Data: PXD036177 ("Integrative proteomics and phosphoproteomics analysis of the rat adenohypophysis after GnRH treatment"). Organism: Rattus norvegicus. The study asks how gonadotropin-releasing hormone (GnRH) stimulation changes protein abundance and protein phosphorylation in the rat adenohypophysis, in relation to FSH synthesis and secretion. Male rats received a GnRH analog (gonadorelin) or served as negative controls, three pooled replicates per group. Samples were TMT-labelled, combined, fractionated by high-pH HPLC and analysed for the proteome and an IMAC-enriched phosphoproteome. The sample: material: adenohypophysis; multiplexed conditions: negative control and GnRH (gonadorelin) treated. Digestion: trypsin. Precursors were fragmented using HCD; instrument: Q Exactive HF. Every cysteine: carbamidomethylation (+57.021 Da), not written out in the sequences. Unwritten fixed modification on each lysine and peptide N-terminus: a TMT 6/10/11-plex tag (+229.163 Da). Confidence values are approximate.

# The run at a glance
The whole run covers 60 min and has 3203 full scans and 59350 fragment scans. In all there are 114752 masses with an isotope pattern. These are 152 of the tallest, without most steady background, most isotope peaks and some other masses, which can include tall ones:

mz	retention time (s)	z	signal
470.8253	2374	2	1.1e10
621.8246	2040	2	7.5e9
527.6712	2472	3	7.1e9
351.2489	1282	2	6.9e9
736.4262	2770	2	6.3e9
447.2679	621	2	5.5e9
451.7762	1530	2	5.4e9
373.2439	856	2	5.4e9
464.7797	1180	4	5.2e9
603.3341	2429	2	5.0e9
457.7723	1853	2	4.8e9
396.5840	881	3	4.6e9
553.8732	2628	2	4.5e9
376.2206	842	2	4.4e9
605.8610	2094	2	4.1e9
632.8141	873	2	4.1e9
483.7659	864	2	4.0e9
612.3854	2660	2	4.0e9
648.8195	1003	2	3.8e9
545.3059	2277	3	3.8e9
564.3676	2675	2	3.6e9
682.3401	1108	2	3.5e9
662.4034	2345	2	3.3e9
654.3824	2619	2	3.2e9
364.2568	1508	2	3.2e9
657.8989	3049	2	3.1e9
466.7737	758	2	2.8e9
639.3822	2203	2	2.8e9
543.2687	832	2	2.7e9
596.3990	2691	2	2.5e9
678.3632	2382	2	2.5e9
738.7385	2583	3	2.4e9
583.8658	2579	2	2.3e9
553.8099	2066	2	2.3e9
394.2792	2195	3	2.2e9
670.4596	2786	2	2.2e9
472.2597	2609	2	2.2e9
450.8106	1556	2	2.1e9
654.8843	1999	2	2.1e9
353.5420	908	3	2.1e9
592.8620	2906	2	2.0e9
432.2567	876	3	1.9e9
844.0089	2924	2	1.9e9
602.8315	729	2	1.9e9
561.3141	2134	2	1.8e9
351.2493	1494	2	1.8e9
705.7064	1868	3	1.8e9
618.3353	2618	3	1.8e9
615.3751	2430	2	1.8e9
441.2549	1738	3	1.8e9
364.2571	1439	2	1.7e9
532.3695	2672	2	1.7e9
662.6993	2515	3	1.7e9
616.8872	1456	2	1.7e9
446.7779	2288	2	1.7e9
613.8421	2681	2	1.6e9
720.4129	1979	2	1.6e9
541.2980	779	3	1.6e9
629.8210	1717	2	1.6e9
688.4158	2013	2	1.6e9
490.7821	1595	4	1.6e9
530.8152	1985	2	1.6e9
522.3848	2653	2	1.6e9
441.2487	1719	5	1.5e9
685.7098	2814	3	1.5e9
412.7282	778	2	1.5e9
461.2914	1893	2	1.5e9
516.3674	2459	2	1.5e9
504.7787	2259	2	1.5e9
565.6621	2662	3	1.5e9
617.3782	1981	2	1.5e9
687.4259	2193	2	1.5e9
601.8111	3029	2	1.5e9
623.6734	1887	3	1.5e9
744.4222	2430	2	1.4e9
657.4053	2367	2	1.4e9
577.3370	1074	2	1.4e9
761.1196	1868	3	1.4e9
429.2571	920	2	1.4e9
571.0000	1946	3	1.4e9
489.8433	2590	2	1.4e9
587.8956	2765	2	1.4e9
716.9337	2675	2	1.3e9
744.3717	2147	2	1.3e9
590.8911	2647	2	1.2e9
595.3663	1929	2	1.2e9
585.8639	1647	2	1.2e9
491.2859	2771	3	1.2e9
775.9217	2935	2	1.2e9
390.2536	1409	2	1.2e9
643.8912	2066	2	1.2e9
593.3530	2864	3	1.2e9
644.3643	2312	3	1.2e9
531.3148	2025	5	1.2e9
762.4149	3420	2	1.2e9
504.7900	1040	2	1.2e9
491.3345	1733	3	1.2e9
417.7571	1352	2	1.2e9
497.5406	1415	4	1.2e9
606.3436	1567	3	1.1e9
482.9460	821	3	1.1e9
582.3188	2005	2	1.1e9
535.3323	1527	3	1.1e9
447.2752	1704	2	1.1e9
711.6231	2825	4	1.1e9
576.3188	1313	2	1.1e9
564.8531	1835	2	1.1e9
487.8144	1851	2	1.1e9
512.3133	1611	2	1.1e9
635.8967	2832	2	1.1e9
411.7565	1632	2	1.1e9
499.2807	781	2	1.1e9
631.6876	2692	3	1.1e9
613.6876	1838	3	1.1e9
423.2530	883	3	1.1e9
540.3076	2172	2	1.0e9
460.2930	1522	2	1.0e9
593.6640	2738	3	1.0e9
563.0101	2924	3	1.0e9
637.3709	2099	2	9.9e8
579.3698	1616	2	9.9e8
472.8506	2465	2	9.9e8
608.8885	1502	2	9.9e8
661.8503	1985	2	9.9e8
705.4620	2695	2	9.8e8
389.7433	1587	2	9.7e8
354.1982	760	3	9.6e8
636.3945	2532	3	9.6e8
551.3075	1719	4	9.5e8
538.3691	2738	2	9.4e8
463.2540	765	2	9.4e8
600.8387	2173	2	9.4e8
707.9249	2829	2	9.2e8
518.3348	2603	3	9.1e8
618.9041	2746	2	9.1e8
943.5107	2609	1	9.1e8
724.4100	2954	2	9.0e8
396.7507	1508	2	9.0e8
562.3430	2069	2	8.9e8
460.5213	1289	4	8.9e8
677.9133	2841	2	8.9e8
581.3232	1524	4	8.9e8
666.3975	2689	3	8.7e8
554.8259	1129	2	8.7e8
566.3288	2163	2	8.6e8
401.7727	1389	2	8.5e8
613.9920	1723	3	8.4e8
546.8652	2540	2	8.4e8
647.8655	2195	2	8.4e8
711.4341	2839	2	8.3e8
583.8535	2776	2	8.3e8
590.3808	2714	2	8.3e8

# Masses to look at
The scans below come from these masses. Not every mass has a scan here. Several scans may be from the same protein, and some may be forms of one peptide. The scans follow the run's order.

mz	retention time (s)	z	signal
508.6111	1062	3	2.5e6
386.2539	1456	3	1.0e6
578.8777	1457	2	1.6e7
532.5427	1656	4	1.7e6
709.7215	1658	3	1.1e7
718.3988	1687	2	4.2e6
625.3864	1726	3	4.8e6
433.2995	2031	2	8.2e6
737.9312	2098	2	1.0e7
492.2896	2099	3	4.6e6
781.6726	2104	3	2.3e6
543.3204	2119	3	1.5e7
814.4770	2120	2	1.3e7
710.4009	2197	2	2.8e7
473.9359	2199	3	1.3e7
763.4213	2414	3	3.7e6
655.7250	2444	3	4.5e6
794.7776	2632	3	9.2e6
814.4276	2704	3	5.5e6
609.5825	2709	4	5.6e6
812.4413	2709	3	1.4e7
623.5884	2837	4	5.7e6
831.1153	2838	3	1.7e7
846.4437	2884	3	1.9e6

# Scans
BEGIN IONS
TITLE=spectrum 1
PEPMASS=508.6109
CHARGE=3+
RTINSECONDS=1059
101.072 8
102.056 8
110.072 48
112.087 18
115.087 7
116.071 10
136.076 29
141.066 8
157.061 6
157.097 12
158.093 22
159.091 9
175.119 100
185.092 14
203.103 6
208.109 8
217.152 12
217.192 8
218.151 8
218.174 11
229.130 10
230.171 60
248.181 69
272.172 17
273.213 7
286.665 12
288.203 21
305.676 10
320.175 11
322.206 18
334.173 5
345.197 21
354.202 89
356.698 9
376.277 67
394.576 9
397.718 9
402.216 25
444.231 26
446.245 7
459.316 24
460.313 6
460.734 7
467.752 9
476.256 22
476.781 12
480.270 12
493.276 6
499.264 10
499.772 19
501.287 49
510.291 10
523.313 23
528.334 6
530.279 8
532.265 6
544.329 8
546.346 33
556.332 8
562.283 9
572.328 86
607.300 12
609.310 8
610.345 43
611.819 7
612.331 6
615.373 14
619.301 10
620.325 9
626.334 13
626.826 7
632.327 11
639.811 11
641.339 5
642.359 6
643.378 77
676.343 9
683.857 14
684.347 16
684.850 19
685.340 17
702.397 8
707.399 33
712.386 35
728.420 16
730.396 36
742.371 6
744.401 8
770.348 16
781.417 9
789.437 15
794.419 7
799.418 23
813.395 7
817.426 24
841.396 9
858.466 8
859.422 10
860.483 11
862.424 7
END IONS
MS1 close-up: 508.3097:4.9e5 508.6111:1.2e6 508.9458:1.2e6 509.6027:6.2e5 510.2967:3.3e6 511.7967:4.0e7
Identified fragments: 376.28: y1 | 523.31: y2 | 610.35: y3 | 305.68: y3^2+ | 707.40: y4 | 354.20: y4^2+ | 397.72: y5^2+ | 402.22: b2 | 501.29: b3 | 572.33: b4 | 730.40: b6 | 817.43: b7 | 459.32: y2-64 | 546.35: y3-64 | 322.21: y4-64^2+ | 345.20: y4-18^2+ | 467.75: y7-18^2+ | 712.39: b6-18 | 799.42: b7-18 | 544.33: a4 | 702.40: a6 | 789.44: a7 | 230.17: tag ion
First choice: GDVAASSPSM[Oxidation]K
Estimated probability: 99%
Other possibilities: n/a
From: AHNAK nucleoprotein (Ahnak, A0ABK0LFP9)

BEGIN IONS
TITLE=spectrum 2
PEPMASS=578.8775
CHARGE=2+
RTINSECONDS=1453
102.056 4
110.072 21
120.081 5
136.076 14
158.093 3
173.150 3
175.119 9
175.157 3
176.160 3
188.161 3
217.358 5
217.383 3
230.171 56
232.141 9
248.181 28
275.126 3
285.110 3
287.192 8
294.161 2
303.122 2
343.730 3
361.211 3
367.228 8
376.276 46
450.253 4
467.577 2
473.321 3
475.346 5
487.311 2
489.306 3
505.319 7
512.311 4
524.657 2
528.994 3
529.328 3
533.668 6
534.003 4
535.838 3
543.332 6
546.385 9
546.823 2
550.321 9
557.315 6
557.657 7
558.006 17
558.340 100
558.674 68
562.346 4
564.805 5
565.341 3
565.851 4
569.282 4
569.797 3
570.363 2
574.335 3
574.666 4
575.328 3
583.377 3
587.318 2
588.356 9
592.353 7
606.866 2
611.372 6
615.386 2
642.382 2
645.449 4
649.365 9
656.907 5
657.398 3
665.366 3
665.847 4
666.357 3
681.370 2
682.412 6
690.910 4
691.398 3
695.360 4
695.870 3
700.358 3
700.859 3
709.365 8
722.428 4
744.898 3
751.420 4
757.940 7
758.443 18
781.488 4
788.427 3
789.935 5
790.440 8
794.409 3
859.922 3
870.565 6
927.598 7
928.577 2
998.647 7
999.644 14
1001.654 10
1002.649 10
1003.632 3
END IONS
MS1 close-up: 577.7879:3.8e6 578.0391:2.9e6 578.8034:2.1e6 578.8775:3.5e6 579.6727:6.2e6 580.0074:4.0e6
Identified fragments: 376.28: y1 | 475.35: y2 | 546.39: y3 | 645.45: y4 | 870.57: y6 | 287.19: b1 | 512.31: b3 | 611.37: b4 | 682.41: b5 | 781.49: b6 | 583.38: a4 | 570.36: prec-17^2+ | 230.17: tag ion
First choice: GPQVAVK
Estimated probability: 90%
Other possibilities: n/a
From: AHNAK nucleoprotein (Ahnak, A0ABK0LFP9)

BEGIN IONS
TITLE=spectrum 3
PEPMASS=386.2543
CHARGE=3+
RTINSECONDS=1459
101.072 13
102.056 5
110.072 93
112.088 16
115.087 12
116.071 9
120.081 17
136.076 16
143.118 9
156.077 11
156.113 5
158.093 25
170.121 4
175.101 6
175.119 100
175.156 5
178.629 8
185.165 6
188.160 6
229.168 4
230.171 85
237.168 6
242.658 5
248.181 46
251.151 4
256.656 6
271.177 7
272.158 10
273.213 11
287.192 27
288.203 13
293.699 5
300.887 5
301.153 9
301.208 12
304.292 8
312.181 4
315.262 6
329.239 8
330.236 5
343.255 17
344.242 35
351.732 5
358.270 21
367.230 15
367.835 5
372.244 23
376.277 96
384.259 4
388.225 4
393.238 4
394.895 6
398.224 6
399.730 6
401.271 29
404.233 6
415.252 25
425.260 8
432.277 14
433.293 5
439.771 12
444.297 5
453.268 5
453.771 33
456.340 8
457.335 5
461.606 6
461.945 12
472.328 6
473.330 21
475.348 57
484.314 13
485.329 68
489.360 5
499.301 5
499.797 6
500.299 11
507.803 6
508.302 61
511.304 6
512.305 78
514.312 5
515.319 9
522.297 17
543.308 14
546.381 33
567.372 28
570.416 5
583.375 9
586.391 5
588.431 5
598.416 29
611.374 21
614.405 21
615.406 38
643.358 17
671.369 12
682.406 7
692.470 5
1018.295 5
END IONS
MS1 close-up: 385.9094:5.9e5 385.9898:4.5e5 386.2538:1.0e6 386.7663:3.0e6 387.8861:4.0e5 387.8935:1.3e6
The same neutral mass as scan 2, at another charge and at about the same time. Recurring here: that scan's b1, b3, b4, b5, y1, y2 and y3.
Identified fragments: 376.28: y1 | 475.35: y2 | 546.38: y3 | 287.19: b1 | 512.31: b3 | 611.37: b4 | 682.41: b5 | 457.34: y2-18 | 484.31: a3 | 583.38: a4 | 101.07: imm Q | 230.17: tag ion
First choice: GPQVAVK
Estimated probability: 90%
Other possibilities: n/a
From: AHNAK nucleoprotein (Ahnak, A0ABK0LFP9)

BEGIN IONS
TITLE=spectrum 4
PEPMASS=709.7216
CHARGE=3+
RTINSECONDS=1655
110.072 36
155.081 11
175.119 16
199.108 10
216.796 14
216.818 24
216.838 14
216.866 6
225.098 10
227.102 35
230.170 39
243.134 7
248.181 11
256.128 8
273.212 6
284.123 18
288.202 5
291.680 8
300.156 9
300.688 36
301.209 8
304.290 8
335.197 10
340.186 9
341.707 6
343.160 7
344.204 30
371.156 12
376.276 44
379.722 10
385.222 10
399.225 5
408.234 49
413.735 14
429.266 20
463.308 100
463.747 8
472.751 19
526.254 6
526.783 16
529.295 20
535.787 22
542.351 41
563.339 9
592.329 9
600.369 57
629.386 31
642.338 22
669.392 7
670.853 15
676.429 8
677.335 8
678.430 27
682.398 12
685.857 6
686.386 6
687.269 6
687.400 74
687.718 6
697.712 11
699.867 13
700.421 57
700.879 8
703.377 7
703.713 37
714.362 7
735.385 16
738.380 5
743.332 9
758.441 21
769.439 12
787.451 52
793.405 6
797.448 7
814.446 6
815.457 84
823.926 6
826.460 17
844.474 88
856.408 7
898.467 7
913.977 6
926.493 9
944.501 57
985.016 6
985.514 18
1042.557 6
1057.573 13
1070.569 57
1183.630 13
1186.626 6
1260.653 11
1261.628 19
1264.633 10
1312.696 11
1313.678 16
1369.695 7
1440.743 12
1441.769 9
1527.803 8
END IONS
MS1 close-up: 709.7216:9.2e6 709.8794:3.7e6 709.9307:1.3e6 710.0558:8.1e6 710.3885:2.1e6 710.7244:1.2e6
Identified fragments: 376.28: y1 | 463.31: y2 | 600.37: y3 | 300.69: y3^2+ | 687.40: y4 | 344.20: y4^2+ | 758.44: y5 | 379.72: y5^2+ | 815.46: y6 | 408.23: y6^2+ | 944.50: y7 | 472.75: y7^2+ | 1057.57: y8 | 529.30: y8^2+ | 1186.63: y9 | 642.34: y10^2+ | 670.85: y11^2+ | 714.36: y12^2+ | 793.41: y14^2+ | 913.98: y17^2+ | 301.21: b1 | 429.27: b3 | 542.35: b4 | 629.39: b5 | 700.42: b6 | 787.45: b7 | 844.47: b8 | 1070.57: b10 | 1312.70: b12 | 1440.74: b14 | 1527.80: b15 | 291.68: y3-18^2+ | 669.39: y4-18 | 335.20: y4-18^2+ | 797.45: y6-18 | 399.23: y6-18^2+ | 926.49: y7-18 | 463.75: y7-18^2+ | 769.44: b7-18 | 826.46: b8-18 | 823.93: b16-18^2+ | 273.21: a1 | 703.71: prec-18^3+ | 155.08: internal-GP | 199.11: internal-PE-28 | 225.10: internal-SH | 227.10: internal-PE | 243.13: internal-EL | 284.12: internal-GPE | 300.16: internal-LEG | 340.19: internal-PEL | 371.16: internal-SGPE | 526.25: internal-PELEG | 110.07: imm H | 230.17: tag ion
First choice: AGAISASGPELEGASHSK
Estimated probability: 99%
Other possibilities: n/a
From: AHNAK nucleoprotein (Ahnak, A0ABK0LFP9)

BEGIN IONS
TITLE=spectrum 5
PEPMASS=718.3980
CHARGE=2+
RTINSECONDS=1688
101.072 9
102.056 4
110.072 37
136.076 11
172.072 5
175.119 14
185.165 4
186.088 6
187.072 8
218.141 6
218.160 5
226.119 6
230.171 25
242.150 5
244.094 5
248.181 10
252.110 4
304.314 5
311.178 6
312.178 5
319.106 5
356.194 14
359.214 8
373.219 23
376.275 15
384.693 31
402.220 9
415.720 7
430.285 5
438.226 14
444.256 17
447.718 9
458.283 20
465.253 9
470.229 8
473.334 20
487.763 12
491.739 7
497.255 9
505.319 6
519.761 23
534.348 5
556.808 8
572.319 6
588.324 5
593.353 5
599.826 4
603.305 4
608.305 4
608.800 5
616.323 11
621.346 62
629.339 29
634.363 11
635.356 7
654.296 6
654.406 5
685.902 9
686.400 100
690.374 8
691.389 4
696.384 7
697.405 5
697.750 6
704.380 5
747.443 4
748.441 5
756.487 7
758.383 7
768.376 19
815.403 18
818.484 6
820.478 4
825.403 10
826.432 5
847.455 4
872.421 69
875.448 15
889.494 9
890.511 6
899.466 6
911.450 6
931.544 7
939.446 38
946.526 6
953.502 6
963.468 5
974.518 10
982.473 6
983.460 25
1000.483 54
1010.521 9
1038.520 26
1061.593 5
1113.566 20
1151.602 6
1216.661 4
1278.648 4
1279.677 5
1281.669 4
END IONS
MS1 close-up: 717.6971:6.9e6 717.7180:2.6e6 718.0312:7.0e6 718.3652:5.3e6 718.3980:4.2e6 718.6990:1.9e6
Identified fragments: 376.28: y1 | 473.33: y2 | 820.48: y5 | 402.22: b2 | 616.32: b4 | 963.47: b7 | 756.49: y5-64 | 899.47: b7-64 | 588.32: a4 | 686.40: prec-64^2+ | 230.17: tag ion
First choice: GDVDM[Oxidation]SLPK
Estimated probability: 90%
Other possibilities: n/a
From: AHNAK nucleoprotein (Ahnak, A0ABK0LFP9)

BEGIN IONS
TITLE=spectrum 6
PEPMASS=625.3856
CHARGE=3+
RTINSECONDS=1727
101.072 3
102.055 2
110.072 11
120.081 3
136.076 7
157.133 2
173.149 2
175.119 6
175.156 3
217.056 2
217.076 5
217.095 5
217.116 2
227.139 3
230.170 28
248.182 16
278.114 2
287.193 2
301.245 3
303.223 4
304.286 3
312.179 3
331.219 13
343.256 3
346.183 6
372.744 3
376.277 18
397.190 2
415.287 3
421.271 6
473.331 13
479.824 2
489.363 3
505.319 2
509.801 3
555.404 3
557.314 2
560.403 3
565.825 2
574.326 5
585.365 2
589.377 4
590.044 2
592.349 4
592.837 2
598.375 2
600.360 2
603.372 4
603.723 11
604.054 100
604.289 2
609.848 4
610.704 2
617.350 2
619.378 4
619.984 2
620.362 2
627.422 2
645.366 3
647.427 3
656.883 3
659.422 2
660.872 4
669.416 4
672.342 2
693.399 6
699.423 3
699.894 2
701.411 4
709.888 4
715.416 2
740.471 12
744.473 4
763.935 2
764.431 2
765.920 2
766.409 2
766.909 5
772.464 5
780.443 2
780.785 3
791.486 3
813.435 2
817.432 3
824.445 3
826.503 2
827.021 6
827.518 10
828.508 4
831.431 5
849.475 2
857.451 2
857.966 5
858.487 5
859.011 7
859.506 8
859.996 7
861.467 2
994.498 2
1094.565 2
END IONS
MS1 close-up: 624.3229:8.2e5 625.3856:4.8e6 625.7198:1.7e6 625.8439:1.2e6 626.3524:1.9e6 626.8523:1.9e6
Identified fragments: 376.28: y1 | 473.33: y2 | 479.82: y4^2+ | 659.42: y7^2+ | 772.46: y9^2+ | 331.22: b1 | 557.31: b3 | 817.43: b5 | 701.41: b8^2+ | 627.42: y7-64^2+ | 740.47: y9-64^2+ | 303.22: a1 | 604.05: prec-64^3+ | 619.38: prec-18^3+ | 101.07: imm Q | 102.06: imm E | 230.17: tag ion
First choice: TPEM[Oxidation]IVQKPK
Estimated probability: 90%
Other possibilities: n/a
From: AHNAK nucleoprotein (Ahnak, A0ABK0LFP9)

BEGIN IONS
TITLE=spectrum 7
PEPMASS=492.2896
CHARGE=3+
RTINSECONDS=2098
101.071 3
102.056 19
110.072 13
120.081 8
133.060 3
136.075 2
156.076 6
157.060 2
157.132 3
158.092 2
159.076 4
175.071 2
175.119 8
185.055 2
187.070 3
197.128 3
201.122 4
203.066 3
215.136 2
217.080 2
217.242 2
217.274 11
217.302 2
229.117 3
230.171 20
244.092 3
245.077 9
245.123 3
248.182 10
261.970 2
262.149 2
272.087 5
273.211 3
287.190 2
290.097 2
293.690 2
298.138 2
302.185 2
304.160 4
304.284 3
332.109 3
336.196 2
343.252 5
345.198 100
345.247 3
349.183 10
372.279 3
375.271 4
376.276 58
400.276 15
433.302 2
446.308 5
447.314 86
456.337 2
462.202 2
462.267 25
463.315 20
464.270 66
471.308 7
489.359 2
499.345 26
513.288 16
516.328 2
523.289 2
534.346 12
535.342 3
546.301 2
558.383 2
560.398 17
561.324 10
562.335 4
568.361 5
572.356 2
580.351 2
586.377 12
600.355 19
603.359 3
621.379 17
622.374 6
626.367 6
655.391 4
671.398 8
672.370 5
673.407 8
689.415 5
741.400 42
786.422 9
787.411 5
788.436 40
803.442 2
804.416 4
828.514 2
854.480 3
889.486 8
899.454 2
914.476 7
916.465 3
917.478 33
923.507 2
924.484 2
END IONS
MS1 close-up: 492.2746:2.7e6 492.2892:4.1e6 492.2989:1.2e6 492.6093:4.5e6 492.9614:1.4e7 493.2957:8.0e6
Identified fragments: 376.28: y1 | 463.32: y2 | 534.35: y3 | 621.38: y4 | 546.30: y8^2+ | 287.19: b1 | 513.29: b3 | 626.37: b4 | 741.40: b5 | 854.48: b6 | 516.33: y3-18 | 603.36: y4-18 | 302.19: y4-18^2+ | 923.51: b7-18 | 102.06: imm E | 230.17: tag ion
First choice: GPELDISASK
Estimated probability: 99%
Other possibilities: n/a
From: AHNAK nucleoprotein (Ahnak, A0ABK0LFP9)
Probably co-isolated: LQEADQVLSSR [z=3] - 175.12: y1 | 262.15: y2 | 349.18: y3 | 462.27: y4 | 600.36: b3 | 671.40: b4 | 786.42: b5 | 804.42: y7 | 914.48: b6

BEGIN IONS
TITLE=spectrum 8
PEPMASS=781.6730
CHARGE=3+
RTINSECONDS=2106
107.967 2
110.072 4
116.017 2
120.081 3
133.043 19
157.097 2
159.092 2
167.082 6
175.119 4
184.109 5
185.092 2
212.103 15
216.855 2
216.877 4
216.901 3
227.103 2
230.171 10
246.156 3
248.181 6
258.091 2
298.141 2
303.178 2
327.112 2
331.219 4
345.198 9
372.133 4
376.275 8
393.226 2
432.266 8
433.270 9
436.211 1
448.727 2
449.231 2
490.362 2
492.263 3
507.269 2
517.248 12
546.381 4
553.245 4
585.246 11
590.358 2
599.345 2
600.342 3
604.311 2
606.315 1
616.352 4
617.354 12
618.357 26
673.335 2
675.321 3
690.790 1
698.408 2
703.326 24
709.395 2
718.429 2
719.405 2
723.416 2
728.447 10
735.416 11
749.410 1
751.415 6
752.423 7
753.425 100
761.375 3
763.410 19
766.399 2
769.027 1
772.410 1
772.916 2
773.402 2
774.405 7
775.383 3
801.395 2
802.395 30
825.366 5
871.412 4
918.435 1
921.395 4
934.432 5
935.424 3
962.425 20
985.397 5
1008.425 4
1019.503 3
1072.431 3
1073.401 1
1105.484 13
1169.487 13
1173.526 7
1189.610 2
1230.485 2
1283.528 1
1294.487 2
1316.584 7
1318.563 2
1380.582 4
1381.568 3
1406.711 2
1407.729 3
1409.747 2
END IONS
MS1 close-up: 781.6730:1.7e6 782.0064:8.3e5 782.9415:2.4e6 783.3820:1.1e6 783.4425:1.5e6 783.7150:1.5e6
Identified fragments: 175.12: y1 | 246.16: y2 | 393.23: y3 | 507.27: y4 | 825.37: y7 | 985.40: y8 | 1072.43: y9 | 1169.49: y10 | 585.25: y10^2+ | 1283.53: y11 | 1380.58: y12 | 690.79: y12^2+ | 345.20: b1 | 517.25: b3 | 703.33: b4 | 802.40: b5 | 962.43: b6 | 1173.53: b8 | 761.38: y7-64 | 921.40: y8-64 | 1105.48: y10-64 | 553.25: y10-64^2+ | 1316.58: y12-64 | 774.41: a5 | 934.43: a6 | 372.13: internal-CPN | 120.08: imm F | 133.04: imm C(cam) | 159.09: imm W | 230.17: tag ion
First choice: N[Deamidated]GDWVCPNPSCGNM[Oxidation]NFAR as its M+1 isotope
Estimated probability: 90%
Other possibilities: n/a
From: TATA-box binding protein associated factor 15 (Taf15, B2RYG5)

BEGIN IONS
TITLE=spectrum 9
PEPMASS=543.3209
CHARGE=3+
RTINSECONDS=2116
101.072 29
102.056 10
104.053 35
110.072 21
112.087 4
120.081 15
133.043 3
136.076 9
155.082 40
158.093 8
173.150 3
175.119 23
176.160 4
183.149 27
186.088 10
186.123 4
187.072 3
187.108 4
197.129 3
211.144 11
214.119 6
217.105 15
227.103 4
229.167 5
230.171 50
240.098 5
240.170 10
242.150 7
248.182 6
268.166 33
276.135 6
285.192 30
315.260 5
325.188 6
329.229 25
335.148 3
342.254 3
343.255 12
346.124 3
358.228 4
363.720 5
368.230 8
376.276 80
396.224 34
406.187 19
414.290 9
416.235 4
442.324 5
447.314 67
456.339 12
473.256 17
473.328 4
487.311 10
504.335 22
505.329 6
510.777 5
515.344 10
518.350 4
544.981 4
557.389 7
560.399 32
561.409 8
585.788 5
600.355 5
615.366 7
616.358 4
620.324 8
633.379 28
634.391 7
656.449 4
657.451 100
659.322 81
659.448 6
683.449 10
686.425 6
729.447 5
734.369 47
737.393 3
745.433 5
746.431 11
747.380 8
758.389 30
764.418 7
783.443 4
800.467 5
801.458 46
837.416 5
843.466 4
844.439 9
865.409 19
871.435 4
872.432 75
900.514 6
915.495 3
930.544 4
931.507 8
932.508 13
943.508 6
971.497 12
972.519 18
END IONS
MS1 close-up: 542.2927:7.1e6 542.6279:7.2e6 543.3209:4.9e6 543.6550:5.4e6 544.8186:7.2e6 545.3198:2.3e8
Identified fragments: 376.28: y1 | 447.31: y2 | 560.40: y3 | 657.45: y4 | 329.23: y4^2+ | 416.24: b2 | 473.26: b3 | 659.32: b5 | 758.39: b6 | 872.43: b7 | 971.50: b8 | 844.44: a7 | 943.51: a8 | 102.06: imm E | 230.17: tag ion
First choice: GEGADVNVPLAK
Estimated probability: 99%
Other possibilities: n/a
From: AHNAK nucleoprotein (Ahnak, A0ABK0LFP9)

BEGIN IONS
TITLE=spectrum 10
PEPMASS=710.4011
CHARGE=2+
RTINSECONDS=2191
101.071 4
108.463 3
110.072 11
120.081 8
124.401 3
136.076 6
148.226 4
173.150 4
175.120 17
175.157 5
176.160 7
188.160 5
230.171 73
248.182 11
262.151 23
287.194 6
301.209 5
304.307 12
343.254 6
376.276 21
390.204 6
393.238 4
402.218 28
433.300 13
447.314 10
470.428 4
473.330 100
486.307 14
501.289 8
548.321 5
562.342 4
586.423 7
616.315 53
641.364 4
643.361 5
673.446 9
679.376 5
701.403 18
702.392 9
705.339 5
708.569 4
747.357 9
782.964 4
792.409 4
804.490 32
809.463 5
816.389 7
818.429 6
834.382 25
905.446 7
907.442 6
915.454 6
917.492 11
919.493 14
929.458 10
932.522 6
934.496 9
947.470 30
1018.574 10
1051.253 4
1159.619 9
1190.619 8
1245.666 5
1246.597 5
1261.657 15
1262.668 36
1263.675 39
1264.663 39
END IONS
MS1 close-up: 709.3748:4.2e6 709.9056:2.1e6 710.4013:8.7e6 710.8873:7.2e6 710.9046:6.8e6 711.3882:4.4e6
Relative to scan 5, the neutral mass is about 15.99 Da lighter. Shared peaks include scan 5's b2, b4, y1 and y2. Moved by the same mass: that scan's b7 to 947.47, y5 to 804.49.
Identified fragments: 376.28: y1 | 473.33: y2 | 586.42: y3 | 673.45: y4 | 804.49: y5 | 1018.57: y7 | 287.19: b1 | 402.22: b2 | 501.29: b3 | 616.32: b4 | 747.36: b5 | 834.38: b6 | 947.47: b7 | 816.39: b6-18 | 929.46: b7-18 | 701.40: prec-18^2+ | 230.17: tag ion
First choice: GDVDMSLPK
Estimated probability: 99%
Other possibilities: n/a
From: AHNAK nucleoprotein (Ahnak, A0ABK0LFP9)

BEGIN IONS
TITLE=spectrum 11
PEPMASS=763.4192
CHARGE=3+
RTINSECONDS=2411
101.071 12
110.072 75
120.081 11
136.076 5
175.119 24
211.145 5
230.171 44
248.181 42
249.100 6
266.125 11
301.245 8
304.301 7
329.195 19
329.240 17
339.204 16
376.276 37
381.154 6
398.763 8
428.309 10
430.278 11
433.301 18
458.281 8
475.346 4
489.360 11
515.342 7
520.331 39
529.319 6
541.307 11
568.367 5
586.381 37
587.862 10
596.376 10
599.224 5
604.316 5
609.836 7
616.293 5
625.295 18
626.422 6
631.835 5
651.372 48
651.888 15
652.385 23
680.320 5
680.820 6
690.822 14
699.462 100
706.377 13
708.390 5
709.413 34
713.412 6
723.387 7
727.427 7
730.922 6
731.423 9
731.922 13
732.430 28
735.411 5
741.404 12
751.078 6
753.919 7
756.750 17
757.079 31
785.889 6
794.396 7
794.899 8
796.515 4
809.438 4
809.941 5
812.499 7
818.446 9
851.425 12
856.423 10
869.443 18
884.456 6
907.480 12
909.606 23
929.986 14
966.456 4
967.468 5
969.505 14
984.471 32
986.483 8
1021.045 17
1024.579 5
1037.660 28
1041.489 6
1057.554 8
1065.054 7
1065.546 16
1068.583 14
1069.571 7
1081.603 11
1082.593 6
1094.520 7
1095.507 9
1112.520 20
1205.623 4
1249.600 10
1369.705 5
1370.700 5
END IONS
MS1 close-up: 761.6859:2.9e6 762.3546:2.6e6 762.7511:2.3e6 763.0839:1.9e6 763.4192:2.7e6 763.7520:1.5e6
Identified fragments: 376.28: y1 | 489.36: y2 | 626.42: y3 | 812.50: y4 | 1024.58: y6 | 1081.60: y7 | 541.31: y7^2+ | 609.84: y8^2+ | 329.24: b1 | 458.28: b2 | 529.32: b3 | 741.40: b5 | 969.51: b7 | 1068.58: b8 | 1205.62: b9 | 631.84: b10^2+ | 723.39: b5-18 | 301.25: a1 | 756.75: prec-18^3+ | 757.08: prec-17^3+ | 110.07: imm H | 230.17: tag ion
First choice: VEAPDVEVHGPDWHLK as its M+2 isotope
Estimated probability: 99%
Other possibilities: n/a
From: AHNAK nucleoprotein (Ahnak, A0ABK0LFP9)

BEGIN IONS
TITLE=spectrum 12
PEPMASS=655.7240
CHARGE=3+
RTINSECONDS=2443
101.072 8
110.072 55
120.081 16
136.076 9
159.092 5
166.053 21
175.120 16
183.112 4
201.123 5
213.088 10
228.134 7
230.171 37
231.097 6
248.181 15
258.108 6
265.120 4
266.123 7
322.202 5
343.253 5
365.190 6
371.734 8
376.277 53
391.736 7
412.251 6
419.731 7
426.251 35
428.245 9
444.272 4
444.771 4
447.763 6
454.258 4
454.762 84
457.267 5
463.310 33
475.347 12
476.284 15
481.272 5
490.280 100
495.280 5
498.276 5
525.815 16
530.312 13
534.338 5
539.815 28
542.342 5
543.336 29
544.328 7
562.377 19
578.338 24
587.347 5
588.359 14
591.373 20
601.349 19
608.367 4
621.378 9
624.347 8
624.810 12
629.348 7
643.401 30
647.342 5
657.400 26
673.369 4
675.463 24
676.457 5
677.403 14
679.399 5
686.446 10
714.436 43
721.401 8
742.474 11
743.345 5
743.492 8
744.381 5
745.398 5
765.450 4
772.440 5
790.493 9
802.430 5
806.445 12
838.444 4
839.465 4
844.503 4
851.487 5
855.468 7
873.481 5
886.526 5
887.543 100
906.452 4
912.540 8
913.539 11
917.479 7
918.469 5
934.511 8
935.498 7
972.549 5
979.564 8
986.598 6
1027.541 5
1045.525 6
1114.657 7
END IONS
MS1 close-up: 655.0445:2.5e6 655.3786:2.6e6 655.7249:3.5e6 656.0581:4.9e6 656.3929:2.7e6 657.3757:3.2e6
Identified fragments: 376.28: y1 | 475.35: y2 | 562.38: y3 | 675.46: y4 | 790.49: y5 | 887.54: y6 | 444.27: y6^2+ | 986.60: y7 | 1114.66: y9 | 544.33: b4 | 601.35: b5 | 714.44: b6 | 851.49: b7 | 426.25: b7^2+ | 454.76: b8^2+ | 979.56: b9 | 490.28: b9^2+ | 539.82: b10^2+ | 481.27: b9-18^2+ | 686.45: a6 | 183.11: internal-LS-18 | 201.12: internal-LS | 213.09: internal-PD | 228.13: internal-GIG | 266.12: internal-HGA | 110.07: imm H | 230.17: tag ion | 444.77: y6^2+ M+1
First choice: GSGIGLHGAVPDLSVK
Estimated probability: 99%
Other possibilities: n/a
From: AHNAK nucleoprotein (Ahnak, A0ABK0LFP9)

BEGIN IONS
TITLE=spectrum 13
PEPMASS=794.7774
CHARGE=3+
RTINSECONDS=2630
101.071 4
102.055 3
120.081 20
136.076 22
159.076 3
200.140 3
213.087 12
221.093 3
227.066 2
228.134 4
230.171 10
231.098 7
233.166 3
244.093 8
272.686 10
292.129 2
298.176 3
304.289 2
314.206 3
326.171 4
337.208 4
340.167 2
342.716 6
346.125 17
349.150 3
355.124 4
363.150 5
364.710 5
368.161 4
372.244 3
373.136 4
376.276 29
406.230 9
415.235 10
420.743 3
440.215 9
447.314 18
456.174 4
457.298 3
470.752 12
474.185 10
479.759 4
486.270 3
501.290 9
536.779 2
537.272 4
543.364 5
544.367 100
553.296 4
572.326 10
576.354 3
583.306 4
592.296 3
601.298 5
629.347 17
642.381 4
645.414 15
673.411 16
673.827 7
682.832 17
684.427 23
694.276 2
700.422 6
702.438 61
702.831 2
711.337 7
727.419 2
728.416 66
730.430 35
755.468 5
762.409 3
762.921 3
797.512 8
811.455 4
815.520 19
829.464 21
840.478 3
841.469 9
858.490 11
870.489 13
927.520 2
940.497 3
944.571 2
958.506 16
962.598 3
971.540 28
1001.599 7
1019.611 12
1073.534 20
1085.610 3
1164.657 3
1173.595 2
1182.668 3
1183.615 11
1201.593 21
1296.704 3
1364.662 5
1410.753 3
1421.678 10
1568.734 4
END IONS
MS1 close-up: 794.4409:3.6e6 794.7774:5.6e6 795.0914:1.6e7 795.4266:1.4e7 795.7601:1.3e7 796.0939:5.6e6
Identified fragments: 376.28: y1 | 447.31: y2 | 576.35: y3 | 673.41: y4 | 337.21: y4^2+ | 730.43: y5 | 858.49: y6 | 1085.61: y8 | 457.30: b2 | 642.38: b4 | 755.47: b5 | 870.49: b6 | 971.54: b7 | 1183.62: b9 | 1296.70: b10 | 1410.75: b11 | 840.48: y6-18 | 841.47: y6-17 | 420.74: y6-18^2+ | 326.17: internal-PDI | 440.22: internal-PDIN | 553.30: internal-PDINI | 101.07: imm Q | 102.06: imm E | 230.17: tag ion
First choice: VQANLDTPDINIQGPEAK as its M+1 isotope
Estimated probability: 99%
Other possibilities: n/a
From: AHNAK nucleoprotein (Ahnak, A0ABK0LFP9)

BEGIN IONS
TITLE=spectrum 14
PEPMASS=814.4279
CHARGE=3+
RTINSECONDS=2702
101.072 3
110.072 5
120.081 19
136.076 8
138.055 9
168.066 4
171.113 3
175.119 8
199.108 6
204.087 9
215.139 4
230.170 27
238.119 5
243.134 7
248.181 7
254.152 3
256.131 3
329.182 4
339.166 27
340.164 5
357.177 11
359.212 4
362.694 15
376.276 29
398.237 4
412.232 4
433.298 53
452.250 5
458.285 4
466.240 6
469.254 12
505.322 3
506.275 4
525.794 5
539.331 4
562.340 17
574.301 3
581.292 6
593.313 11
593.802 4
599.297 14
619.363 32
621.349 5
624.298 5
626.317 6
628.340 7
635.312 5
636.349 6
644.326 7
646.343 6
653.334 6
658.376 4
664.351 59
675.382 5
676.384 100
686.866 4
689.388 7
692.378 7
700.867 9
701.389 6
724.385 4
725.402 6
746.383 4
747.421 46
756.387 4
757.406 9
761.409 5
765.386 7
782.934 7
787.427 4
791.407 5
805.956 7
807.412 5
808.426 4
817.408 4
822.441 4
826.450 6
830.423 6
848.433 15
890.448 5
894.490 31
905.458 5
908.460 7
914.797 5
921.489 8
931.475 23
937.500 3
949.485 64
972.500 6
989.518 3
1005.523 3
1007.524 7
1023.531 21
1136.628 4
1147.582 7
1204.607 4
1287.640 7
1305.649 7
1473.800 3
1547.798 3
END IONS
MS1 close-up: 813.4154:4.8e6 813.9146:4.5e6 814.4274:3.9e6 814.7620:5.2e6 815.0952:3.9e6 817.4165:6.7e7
Identified fragments: 376.28: y1 | 433.30: y2 | 562.34: y3 | 619.36: y4 | 676.38: y5 | 747.42: y6 | 894.49: y7 | 1023.53: y8 | 359.21: b1 | 593.31: b3 | 664.35: b4 | 761.41: b5 | 848.43: b6 | 949.49: b7 | 1147.58: b9 | 1204.61: b10 | 1305.65: b11 | 658.38: y5-18 | 1005.52: y8-18 | 646.34: b4-18 | 830.42: b6-18 | 931.48: b7-18 | 1287.64: b11-18 | 921.49: a7 | 808.43: prec-18^3+ | 171.11: internal-TP-28 | 199.11: internal-TP | 215.14: internal-TL | 238.12: internal-SAP-18 | 243.13: internal-LE | 256.13: internal-SAP | 357.18: internal-APST | 120.08: imm F | 230.17: tag ion
First choice: EFSAPSTPTGTLEFAGGEGK
Estimated probability: 99%
Other possibilities: n/a
From: AHNAK nucleoprotein (Ahnak, A0ABK0LFP9)

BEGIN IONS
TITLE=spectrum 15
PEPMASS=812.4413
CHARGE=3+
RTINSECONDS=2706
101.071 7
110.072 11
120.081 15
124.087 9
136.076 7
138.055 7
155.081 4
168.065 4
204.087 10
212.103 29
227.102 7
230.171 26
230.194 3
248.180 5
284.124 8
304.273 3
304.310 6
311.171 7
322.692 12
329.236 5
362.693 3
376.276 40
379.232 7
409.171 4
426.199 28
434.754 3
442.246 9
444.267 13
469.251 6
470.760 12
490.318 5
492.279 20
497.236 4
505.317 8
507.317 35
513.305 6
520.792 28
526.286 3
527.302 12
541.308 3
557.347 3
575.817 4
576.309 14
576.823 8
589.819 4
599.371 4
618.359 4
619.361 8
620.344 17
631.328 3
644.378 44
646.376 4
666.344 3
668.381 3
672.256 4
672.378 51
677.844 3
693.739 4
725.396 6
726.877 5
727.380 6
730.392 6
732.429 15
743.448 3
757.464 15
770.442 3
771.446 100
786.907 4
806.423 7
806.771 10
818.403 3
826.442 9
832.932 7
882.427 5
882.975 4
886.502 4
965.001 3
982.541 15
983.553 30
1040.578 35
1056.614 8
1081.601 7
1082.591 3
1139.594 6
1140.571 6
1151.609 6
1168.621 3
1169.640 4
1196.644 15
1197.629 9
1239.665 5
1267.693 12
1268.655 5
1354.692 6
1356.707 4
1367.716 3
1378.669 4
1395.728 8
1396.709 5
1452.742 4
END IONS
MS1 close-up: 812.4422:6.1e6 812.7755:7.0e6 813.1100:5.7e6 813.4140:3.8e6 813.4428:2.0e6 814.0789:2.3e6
Identified fragments: 376.28: y1 | 507.32: y2 | 644.38: y3 | 322.69: y3^2+ | 757.46: y4 | 379.23: y4^2+ | 886.50: y5 | 983.55: y6 | 492.28: y6^2+ | 1040.58: y7 | 520.79: y7^2+ | 1168.62: y8 | 1239.67: y9 | 620.34: y9^2+ | 1354.69: y10 | 677.84: y10^2+ | 727.38: y11^2+ | 832.93: y13^2+ | 329.24: b1 | 444.27: b2 | 557.35: b3 | 672.38: b4 | 771.45: b5 | 982.54: b7 | 1081.60: b8 | 1196.64: b9 | 1267.69: b10 | 1395.73: b11 | 1452.74: b12 | 965.00: b16^2+ | 434.75: y5-18^2+ | 1151.61: y8-17 | 575.82: y8-18^2+ | 576.31: y8-17^2+ | 743.45: a5 | 806.42: prec-18^3+ | 806.77: prec-17^3+ | 155.08: internal-GP | 212.10: internal-PN | 227.10: internal-PE | 284.12: internal-GPE | 311.17: internal-VPN | 426.20: internal-DVPN | 497.24: internal-PNVDA | 101.07: imm Q | 110.07: imm H | 230.17: tag ion
First choice: VDIDVPNVDAQGPELHMK
Estimated probability: 99%
Other possibilities: n/a
From: AHNAK nucleoprotein (Ahnak, A0ABK0LFP9)

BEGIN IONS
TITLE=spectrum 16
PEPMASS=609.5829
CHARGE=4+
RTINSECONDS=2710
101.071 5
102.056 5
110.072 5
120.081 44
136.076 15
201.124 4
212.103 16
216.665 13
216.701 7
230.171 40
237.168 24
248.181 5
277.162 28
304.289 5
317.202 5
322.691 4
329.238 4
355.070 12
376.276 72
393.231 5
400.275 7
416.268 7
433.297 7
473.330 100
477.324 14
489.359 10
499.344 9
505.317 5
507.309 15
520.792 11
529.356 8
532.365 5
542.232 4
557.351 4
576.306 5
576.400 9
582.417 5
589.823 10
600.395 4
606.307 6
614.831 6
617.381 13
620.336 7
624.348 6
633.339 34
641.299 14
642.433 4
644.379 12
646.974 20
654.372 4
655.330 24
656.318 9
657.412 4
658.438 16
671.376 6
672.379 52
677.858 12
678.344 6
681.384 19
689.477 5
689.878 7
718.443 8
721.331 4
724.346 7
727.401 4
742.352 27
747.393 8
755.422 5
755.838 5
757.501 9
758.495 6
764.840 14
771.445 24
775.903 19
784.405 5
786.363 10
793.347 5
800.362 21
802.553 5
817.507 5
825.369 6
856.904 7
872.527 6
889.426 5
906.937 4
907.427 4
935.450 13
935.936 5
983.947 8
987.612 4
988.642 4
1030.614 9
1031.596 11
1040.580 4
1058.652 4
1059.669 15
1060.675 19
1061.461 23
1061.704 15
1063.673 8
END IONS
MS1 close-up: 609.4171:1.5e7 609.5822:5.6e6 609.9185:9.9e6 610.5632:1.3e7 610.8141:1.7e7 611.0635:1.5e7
The same neutral mass as scan 15, at another charge and at about the same time. Recurring here: that scan's y1, y2, y3, y3^2+, y7, y7^2+, y9^2+ and y10^2+.
Identified fragments: 376.28: y1 | 507.31: y2 | 644.38: y3 | 322.69: y3^2+ | 1040.58: y7 | 520.79: y7^2+ | 620.34: y9^2+ | 677.86: y10^2+ | 727.40: y11^2+ | 784.41: y12^2+ | 329.24: b1 | 557.35: b3 | 672.38: b4 | 771.45: b5 | 576.31: y8-17^2+ | 775.90: y12-17^2+ | 654.37: b4-18 | 416.27: a2 | 529.36: a3 | 101.07: imm Q | 102.06: imm E | 110.07: imm H | 230.17: tag ion
First choice: VDIDVPNVDAQGPELHMK
Estimated probability: 99%
Other possibilities: n/a
From: AHNAK nucleoprotein (Ahnak, A0ABK0LFP9)
Probably co-isolated: TLTIVDTGIGM[Oxidation]TK [z=3] - 477.32: y2 | 658.44: b4 | 681.38: y4 | 757.50: b5 | 872.53: b6

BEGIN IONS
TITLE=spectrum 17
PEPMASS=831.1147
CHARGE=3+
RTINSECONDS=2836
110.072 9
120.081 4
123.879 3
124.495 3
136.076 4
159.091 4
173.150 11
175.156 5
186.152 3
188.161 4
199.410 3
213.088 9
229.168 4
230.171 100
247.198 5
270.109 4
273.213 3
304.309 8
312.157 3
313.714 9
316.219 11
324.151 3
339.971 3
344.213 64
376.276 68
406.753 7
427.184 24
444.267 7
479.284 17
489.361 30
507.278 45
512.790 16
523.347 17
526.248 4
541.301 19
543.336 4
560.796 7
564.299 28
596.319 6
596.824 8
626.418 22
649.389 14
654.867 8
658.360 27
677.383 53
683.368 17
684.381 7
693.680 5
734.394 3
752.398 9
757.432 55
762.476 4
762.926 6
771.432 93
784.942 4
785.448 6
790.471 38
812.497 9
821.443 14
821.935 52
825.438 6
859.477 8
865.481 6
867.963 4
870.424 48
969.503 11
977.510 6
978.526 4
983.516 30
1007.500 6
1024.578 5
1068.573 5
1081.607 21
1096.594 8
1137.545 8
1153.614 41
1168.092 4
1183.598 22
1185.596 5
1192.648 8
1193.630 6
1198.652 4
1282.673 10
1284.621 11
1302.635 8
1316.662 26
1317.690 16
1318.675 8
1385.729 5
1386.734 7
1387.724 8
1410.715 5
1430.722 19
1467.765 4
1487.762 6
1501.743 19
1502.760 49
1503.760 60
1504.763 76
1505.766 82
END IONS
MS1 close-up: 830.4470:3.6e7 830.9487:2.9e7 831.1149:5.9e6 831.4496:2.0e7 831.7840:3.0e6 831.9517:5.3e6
Identified fragments: 376.28: y1 | 489.36: y2 | 626.42: y3 | 313.71: y3^2+ | 812.50: y4 | 406.75: y4^2+ | 1024.58: y6 | 512.79: y6^2+ | 1081.61: y7 | 541.30: y7^2+ | 654.87: y9^2+ | 867.96: y13^2+ | 444.27: b2 | 543.34: b3 | 658.36: b4 | 757.43: b5 | 969.50: b7 | 1068.57: b8 | 1183.60: b9 | 1282.67: b10 | 1410.72: b11 | 1467.77: b12 | 1192.65: y8-17 | 596.32: y8-18^2+ | 596.82: y8-17^2+ | 1505.77: y11-17 | 825.44: prec-17^3+ | 270.11: internal-GPD | 312.16: internal-DVP | 427.18: internal-DVPD | 526.25: internal-PDVDV | 110.07: imm H | 159.09: imm W | 230.17: tag ion
First choice: VDVDVPDVDVQGPDWHLK
Estimated probability: 99%
Other possibilities: n/a
From: AHNAK nucleoprotein (Ahnak, A0ABK0LFP9)

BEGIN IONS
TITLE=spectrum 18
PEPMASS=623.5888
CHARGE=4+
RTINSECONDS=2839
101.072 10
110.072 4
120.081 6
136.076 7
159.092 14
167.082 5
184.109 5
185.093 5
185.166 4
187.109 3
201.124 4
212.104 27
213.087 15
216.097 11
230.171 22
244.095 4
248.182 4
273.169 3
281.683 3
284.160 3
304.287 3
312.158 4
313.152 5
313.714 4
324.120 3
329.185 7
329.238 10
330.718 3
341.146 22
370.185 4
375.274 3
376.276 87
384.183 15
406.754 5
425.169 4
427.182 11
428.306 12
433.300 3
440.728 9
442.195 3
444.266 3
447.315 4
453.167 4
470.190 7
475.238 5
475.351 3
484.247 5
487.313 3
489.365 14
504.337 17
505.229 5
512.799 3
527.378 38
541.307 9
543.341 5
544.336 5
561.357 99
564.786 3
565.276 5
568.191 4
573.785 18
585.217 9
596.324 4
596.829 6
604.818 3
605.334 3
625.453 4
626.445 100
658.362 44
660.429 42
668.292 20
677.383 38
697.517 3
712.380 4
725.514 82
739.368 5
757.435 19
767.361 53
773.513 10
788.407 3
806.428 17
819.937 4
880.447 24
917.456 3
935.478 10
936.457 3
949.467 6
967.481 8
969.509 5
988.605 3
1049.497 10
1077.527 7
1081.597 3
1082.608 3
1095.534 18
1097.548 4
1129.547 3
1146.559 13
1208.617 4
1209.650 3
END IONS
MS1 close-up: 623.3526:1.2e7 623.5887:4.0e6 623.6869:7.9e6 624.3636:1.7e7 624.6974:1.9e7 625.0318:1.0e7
The same neutral mass as scan 17, at another charge and at about the same time. Shared peaks include that scan's b7, y1, y2, y3^2+, y4^2+, y6^2+, y7 and y7^2+.
Identified fragments: 376.28: y1 | 489.37: y2 | 313.71: y3^2+ | 406.75: y4^2+ | 512.80: y6^2+ | 1081.60: y7 | 541.31: y7^2+ | 1209.65: y8 | 605.33: y8^2+ | 712.38: y10^2+ | 329.24: b1 | 444.27: b2 | 543.34: b3 | 658.36: b4 | 757.44: b5 | 969.51: b7 | 596.32: y8-18^2+ | 596.83: y8-17^2+ | 312.16: internal-DVP | 427.18: internal-DVPD | 101.07: imm Q | 110.07: imm H | 159.09: imm W | 230.17: tag ion | 1082.61: y7 M+1
First choice: VDVDVPDVDVQGPDWHLK
Estimated probability: 99%
Other possibilities: n/a
From: AHNAK nucleoprotein (Ahnak, A0ABK0LFP9)

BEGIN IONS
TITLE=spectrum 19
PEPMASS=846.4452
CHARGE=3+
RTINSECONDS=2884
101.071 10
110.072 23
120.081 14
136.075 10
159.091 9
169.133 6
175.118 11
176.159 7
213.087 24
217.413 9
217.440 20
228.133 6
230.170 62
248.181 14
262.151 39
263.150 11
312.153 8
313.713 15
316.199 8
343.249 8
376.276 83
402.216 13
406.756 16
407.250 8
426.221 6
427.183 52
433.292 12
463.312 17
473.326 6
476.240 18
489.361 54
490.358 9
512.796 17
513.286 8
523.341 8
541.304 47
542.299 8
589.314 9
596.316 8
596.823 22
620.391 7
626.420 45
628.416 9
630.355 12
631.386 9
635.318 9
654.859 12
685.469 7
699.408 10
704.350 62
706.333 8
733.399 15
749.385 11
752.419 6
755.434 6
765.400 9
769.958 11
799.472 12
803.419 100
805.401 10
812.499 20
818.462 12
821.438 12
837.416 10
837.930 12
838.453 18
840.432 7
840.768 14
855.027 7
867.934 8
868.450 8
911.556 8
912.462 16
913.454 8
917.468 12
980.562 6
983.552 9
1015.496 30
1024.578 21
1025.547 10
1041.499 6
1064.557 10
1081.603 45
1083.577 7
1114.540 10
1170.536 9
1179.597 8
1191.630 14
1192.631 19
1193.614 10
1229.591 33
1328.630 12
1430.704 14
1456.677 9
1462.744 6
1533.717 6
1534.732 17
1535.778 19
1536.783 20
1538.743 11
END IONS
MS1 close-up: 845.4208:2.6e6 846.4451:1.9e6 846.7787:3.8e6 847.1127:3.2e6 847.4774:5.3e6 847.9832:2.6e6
Identified fragments: 376.28: y1 | 489.36: y2 | 626.42: y3 | 313.71: y3^2+ | 812.50: y4 | 406.76: y4^2+ | 1024.58: y6 | 512.80: y6^2+ | 1081.60: y7 | 541.30: y7^2+ | 476.24: b2 | 704.35: b4 | 803.42: b5 | 1015.50: b7 | 1229.59: b9 | 1192.63: y8-17 | 596.82: y8-17^2+ | 840.43: prec-18^3+ | 840.77: prec-17^3+ | 213.09: internal-PD | 228.13: internal-VQ | 312.15: internal-DVP | 427.18: internal-DVPD | 101.07: imm Q | 110.07: imm H | 159.09: imm W | 230.17: tag ion
First choice: MDIDVPDVDVQGPDWHLK
Estimated probability: 99%
Other possibilities: n/a
From: AHNAK nucleoprotein (Ahnak, A0ABK0LFP9)

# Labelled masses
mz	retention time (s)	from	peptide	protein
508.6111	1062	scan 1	GDVAASSPSM[Oxidation]K	Ahnak
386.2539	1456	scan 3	GPQVAVK	Ahnak
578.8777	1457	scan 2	GPQVAVK	Ahnak
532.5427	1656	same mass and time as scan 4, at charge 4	AGAISASGPELEGASHSK	Ahnak
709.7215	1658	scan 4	AGAISASGPELEGASHSK	Ahnak
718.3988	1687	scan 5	GDVDM[Oxidation]SLPK	Ahnak
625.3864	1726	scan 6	TPEM[Oxidation]IVQKPK	Ahnak
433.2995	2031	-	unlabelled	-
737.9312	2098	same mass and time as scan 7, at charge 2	GPELDISASK	Ahnak
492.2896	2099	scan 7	GPELDISASK	Ahnak
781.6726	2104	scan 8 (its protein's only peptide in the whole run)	N[Deamidated]GDWVCPNPSCGNM[Oxidation]NFAR as its M+1 isotope	Taf15 (rests on one peptide)
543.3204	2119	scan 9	GEGADVNVPLAK	Ahnak
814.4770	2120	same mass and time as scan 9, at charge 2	GEGADVNVPLAK	Ahnak
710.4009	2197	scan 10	GDVDMSLPK	Ahnak
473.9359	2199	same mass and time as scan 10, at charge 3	GDVDMSLPK	Ahnak
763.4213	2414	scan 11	VEAPDVEVHGPDWHLK as its M+2 isotope	Ahnak
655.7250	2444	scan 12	GSGIGLHGAVPDLSVK	Ahnak
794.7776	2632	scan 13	VQANLDTPDINIQGPEAK as its M+1 isotope	Ahnak
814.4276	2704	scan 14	EFSAPSTPTGTLEFAGGEGK	Ahnak
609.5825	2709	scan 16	VDIDVPNVDAQGPELHMK	Ahnak
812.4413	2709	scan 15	VDIDVPNVDAQGPELHMK	Ahnak
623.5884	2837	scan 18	VDVDVPDVDVQGPDWHLK	Ahnak
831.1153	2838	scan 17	VDVDVPDVDVQGPDWHLK	Ahnak
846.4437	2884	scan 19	MDIDVPDVDVQGPDWHLK	Ahnak

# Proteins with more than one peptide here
- Scans 1, 2, 3, 4, 5, 6, 7, 9, 10, 11, 12, 13, 14, 15, 16, 17, 18 and 19: 14 peptides of AHNAK nucleoprotein (Ahnak, A0ABK0LFP9). These scans cover residues 263-280, 527-536, 568-574, 675-686, 889-906, 1643-1658, 2439-2456, 2766-2775, 3019-3036, 3250-3258, 4966-4983, 5115-5125, 5324-5339 and 5583-5602 of its 5678 residues.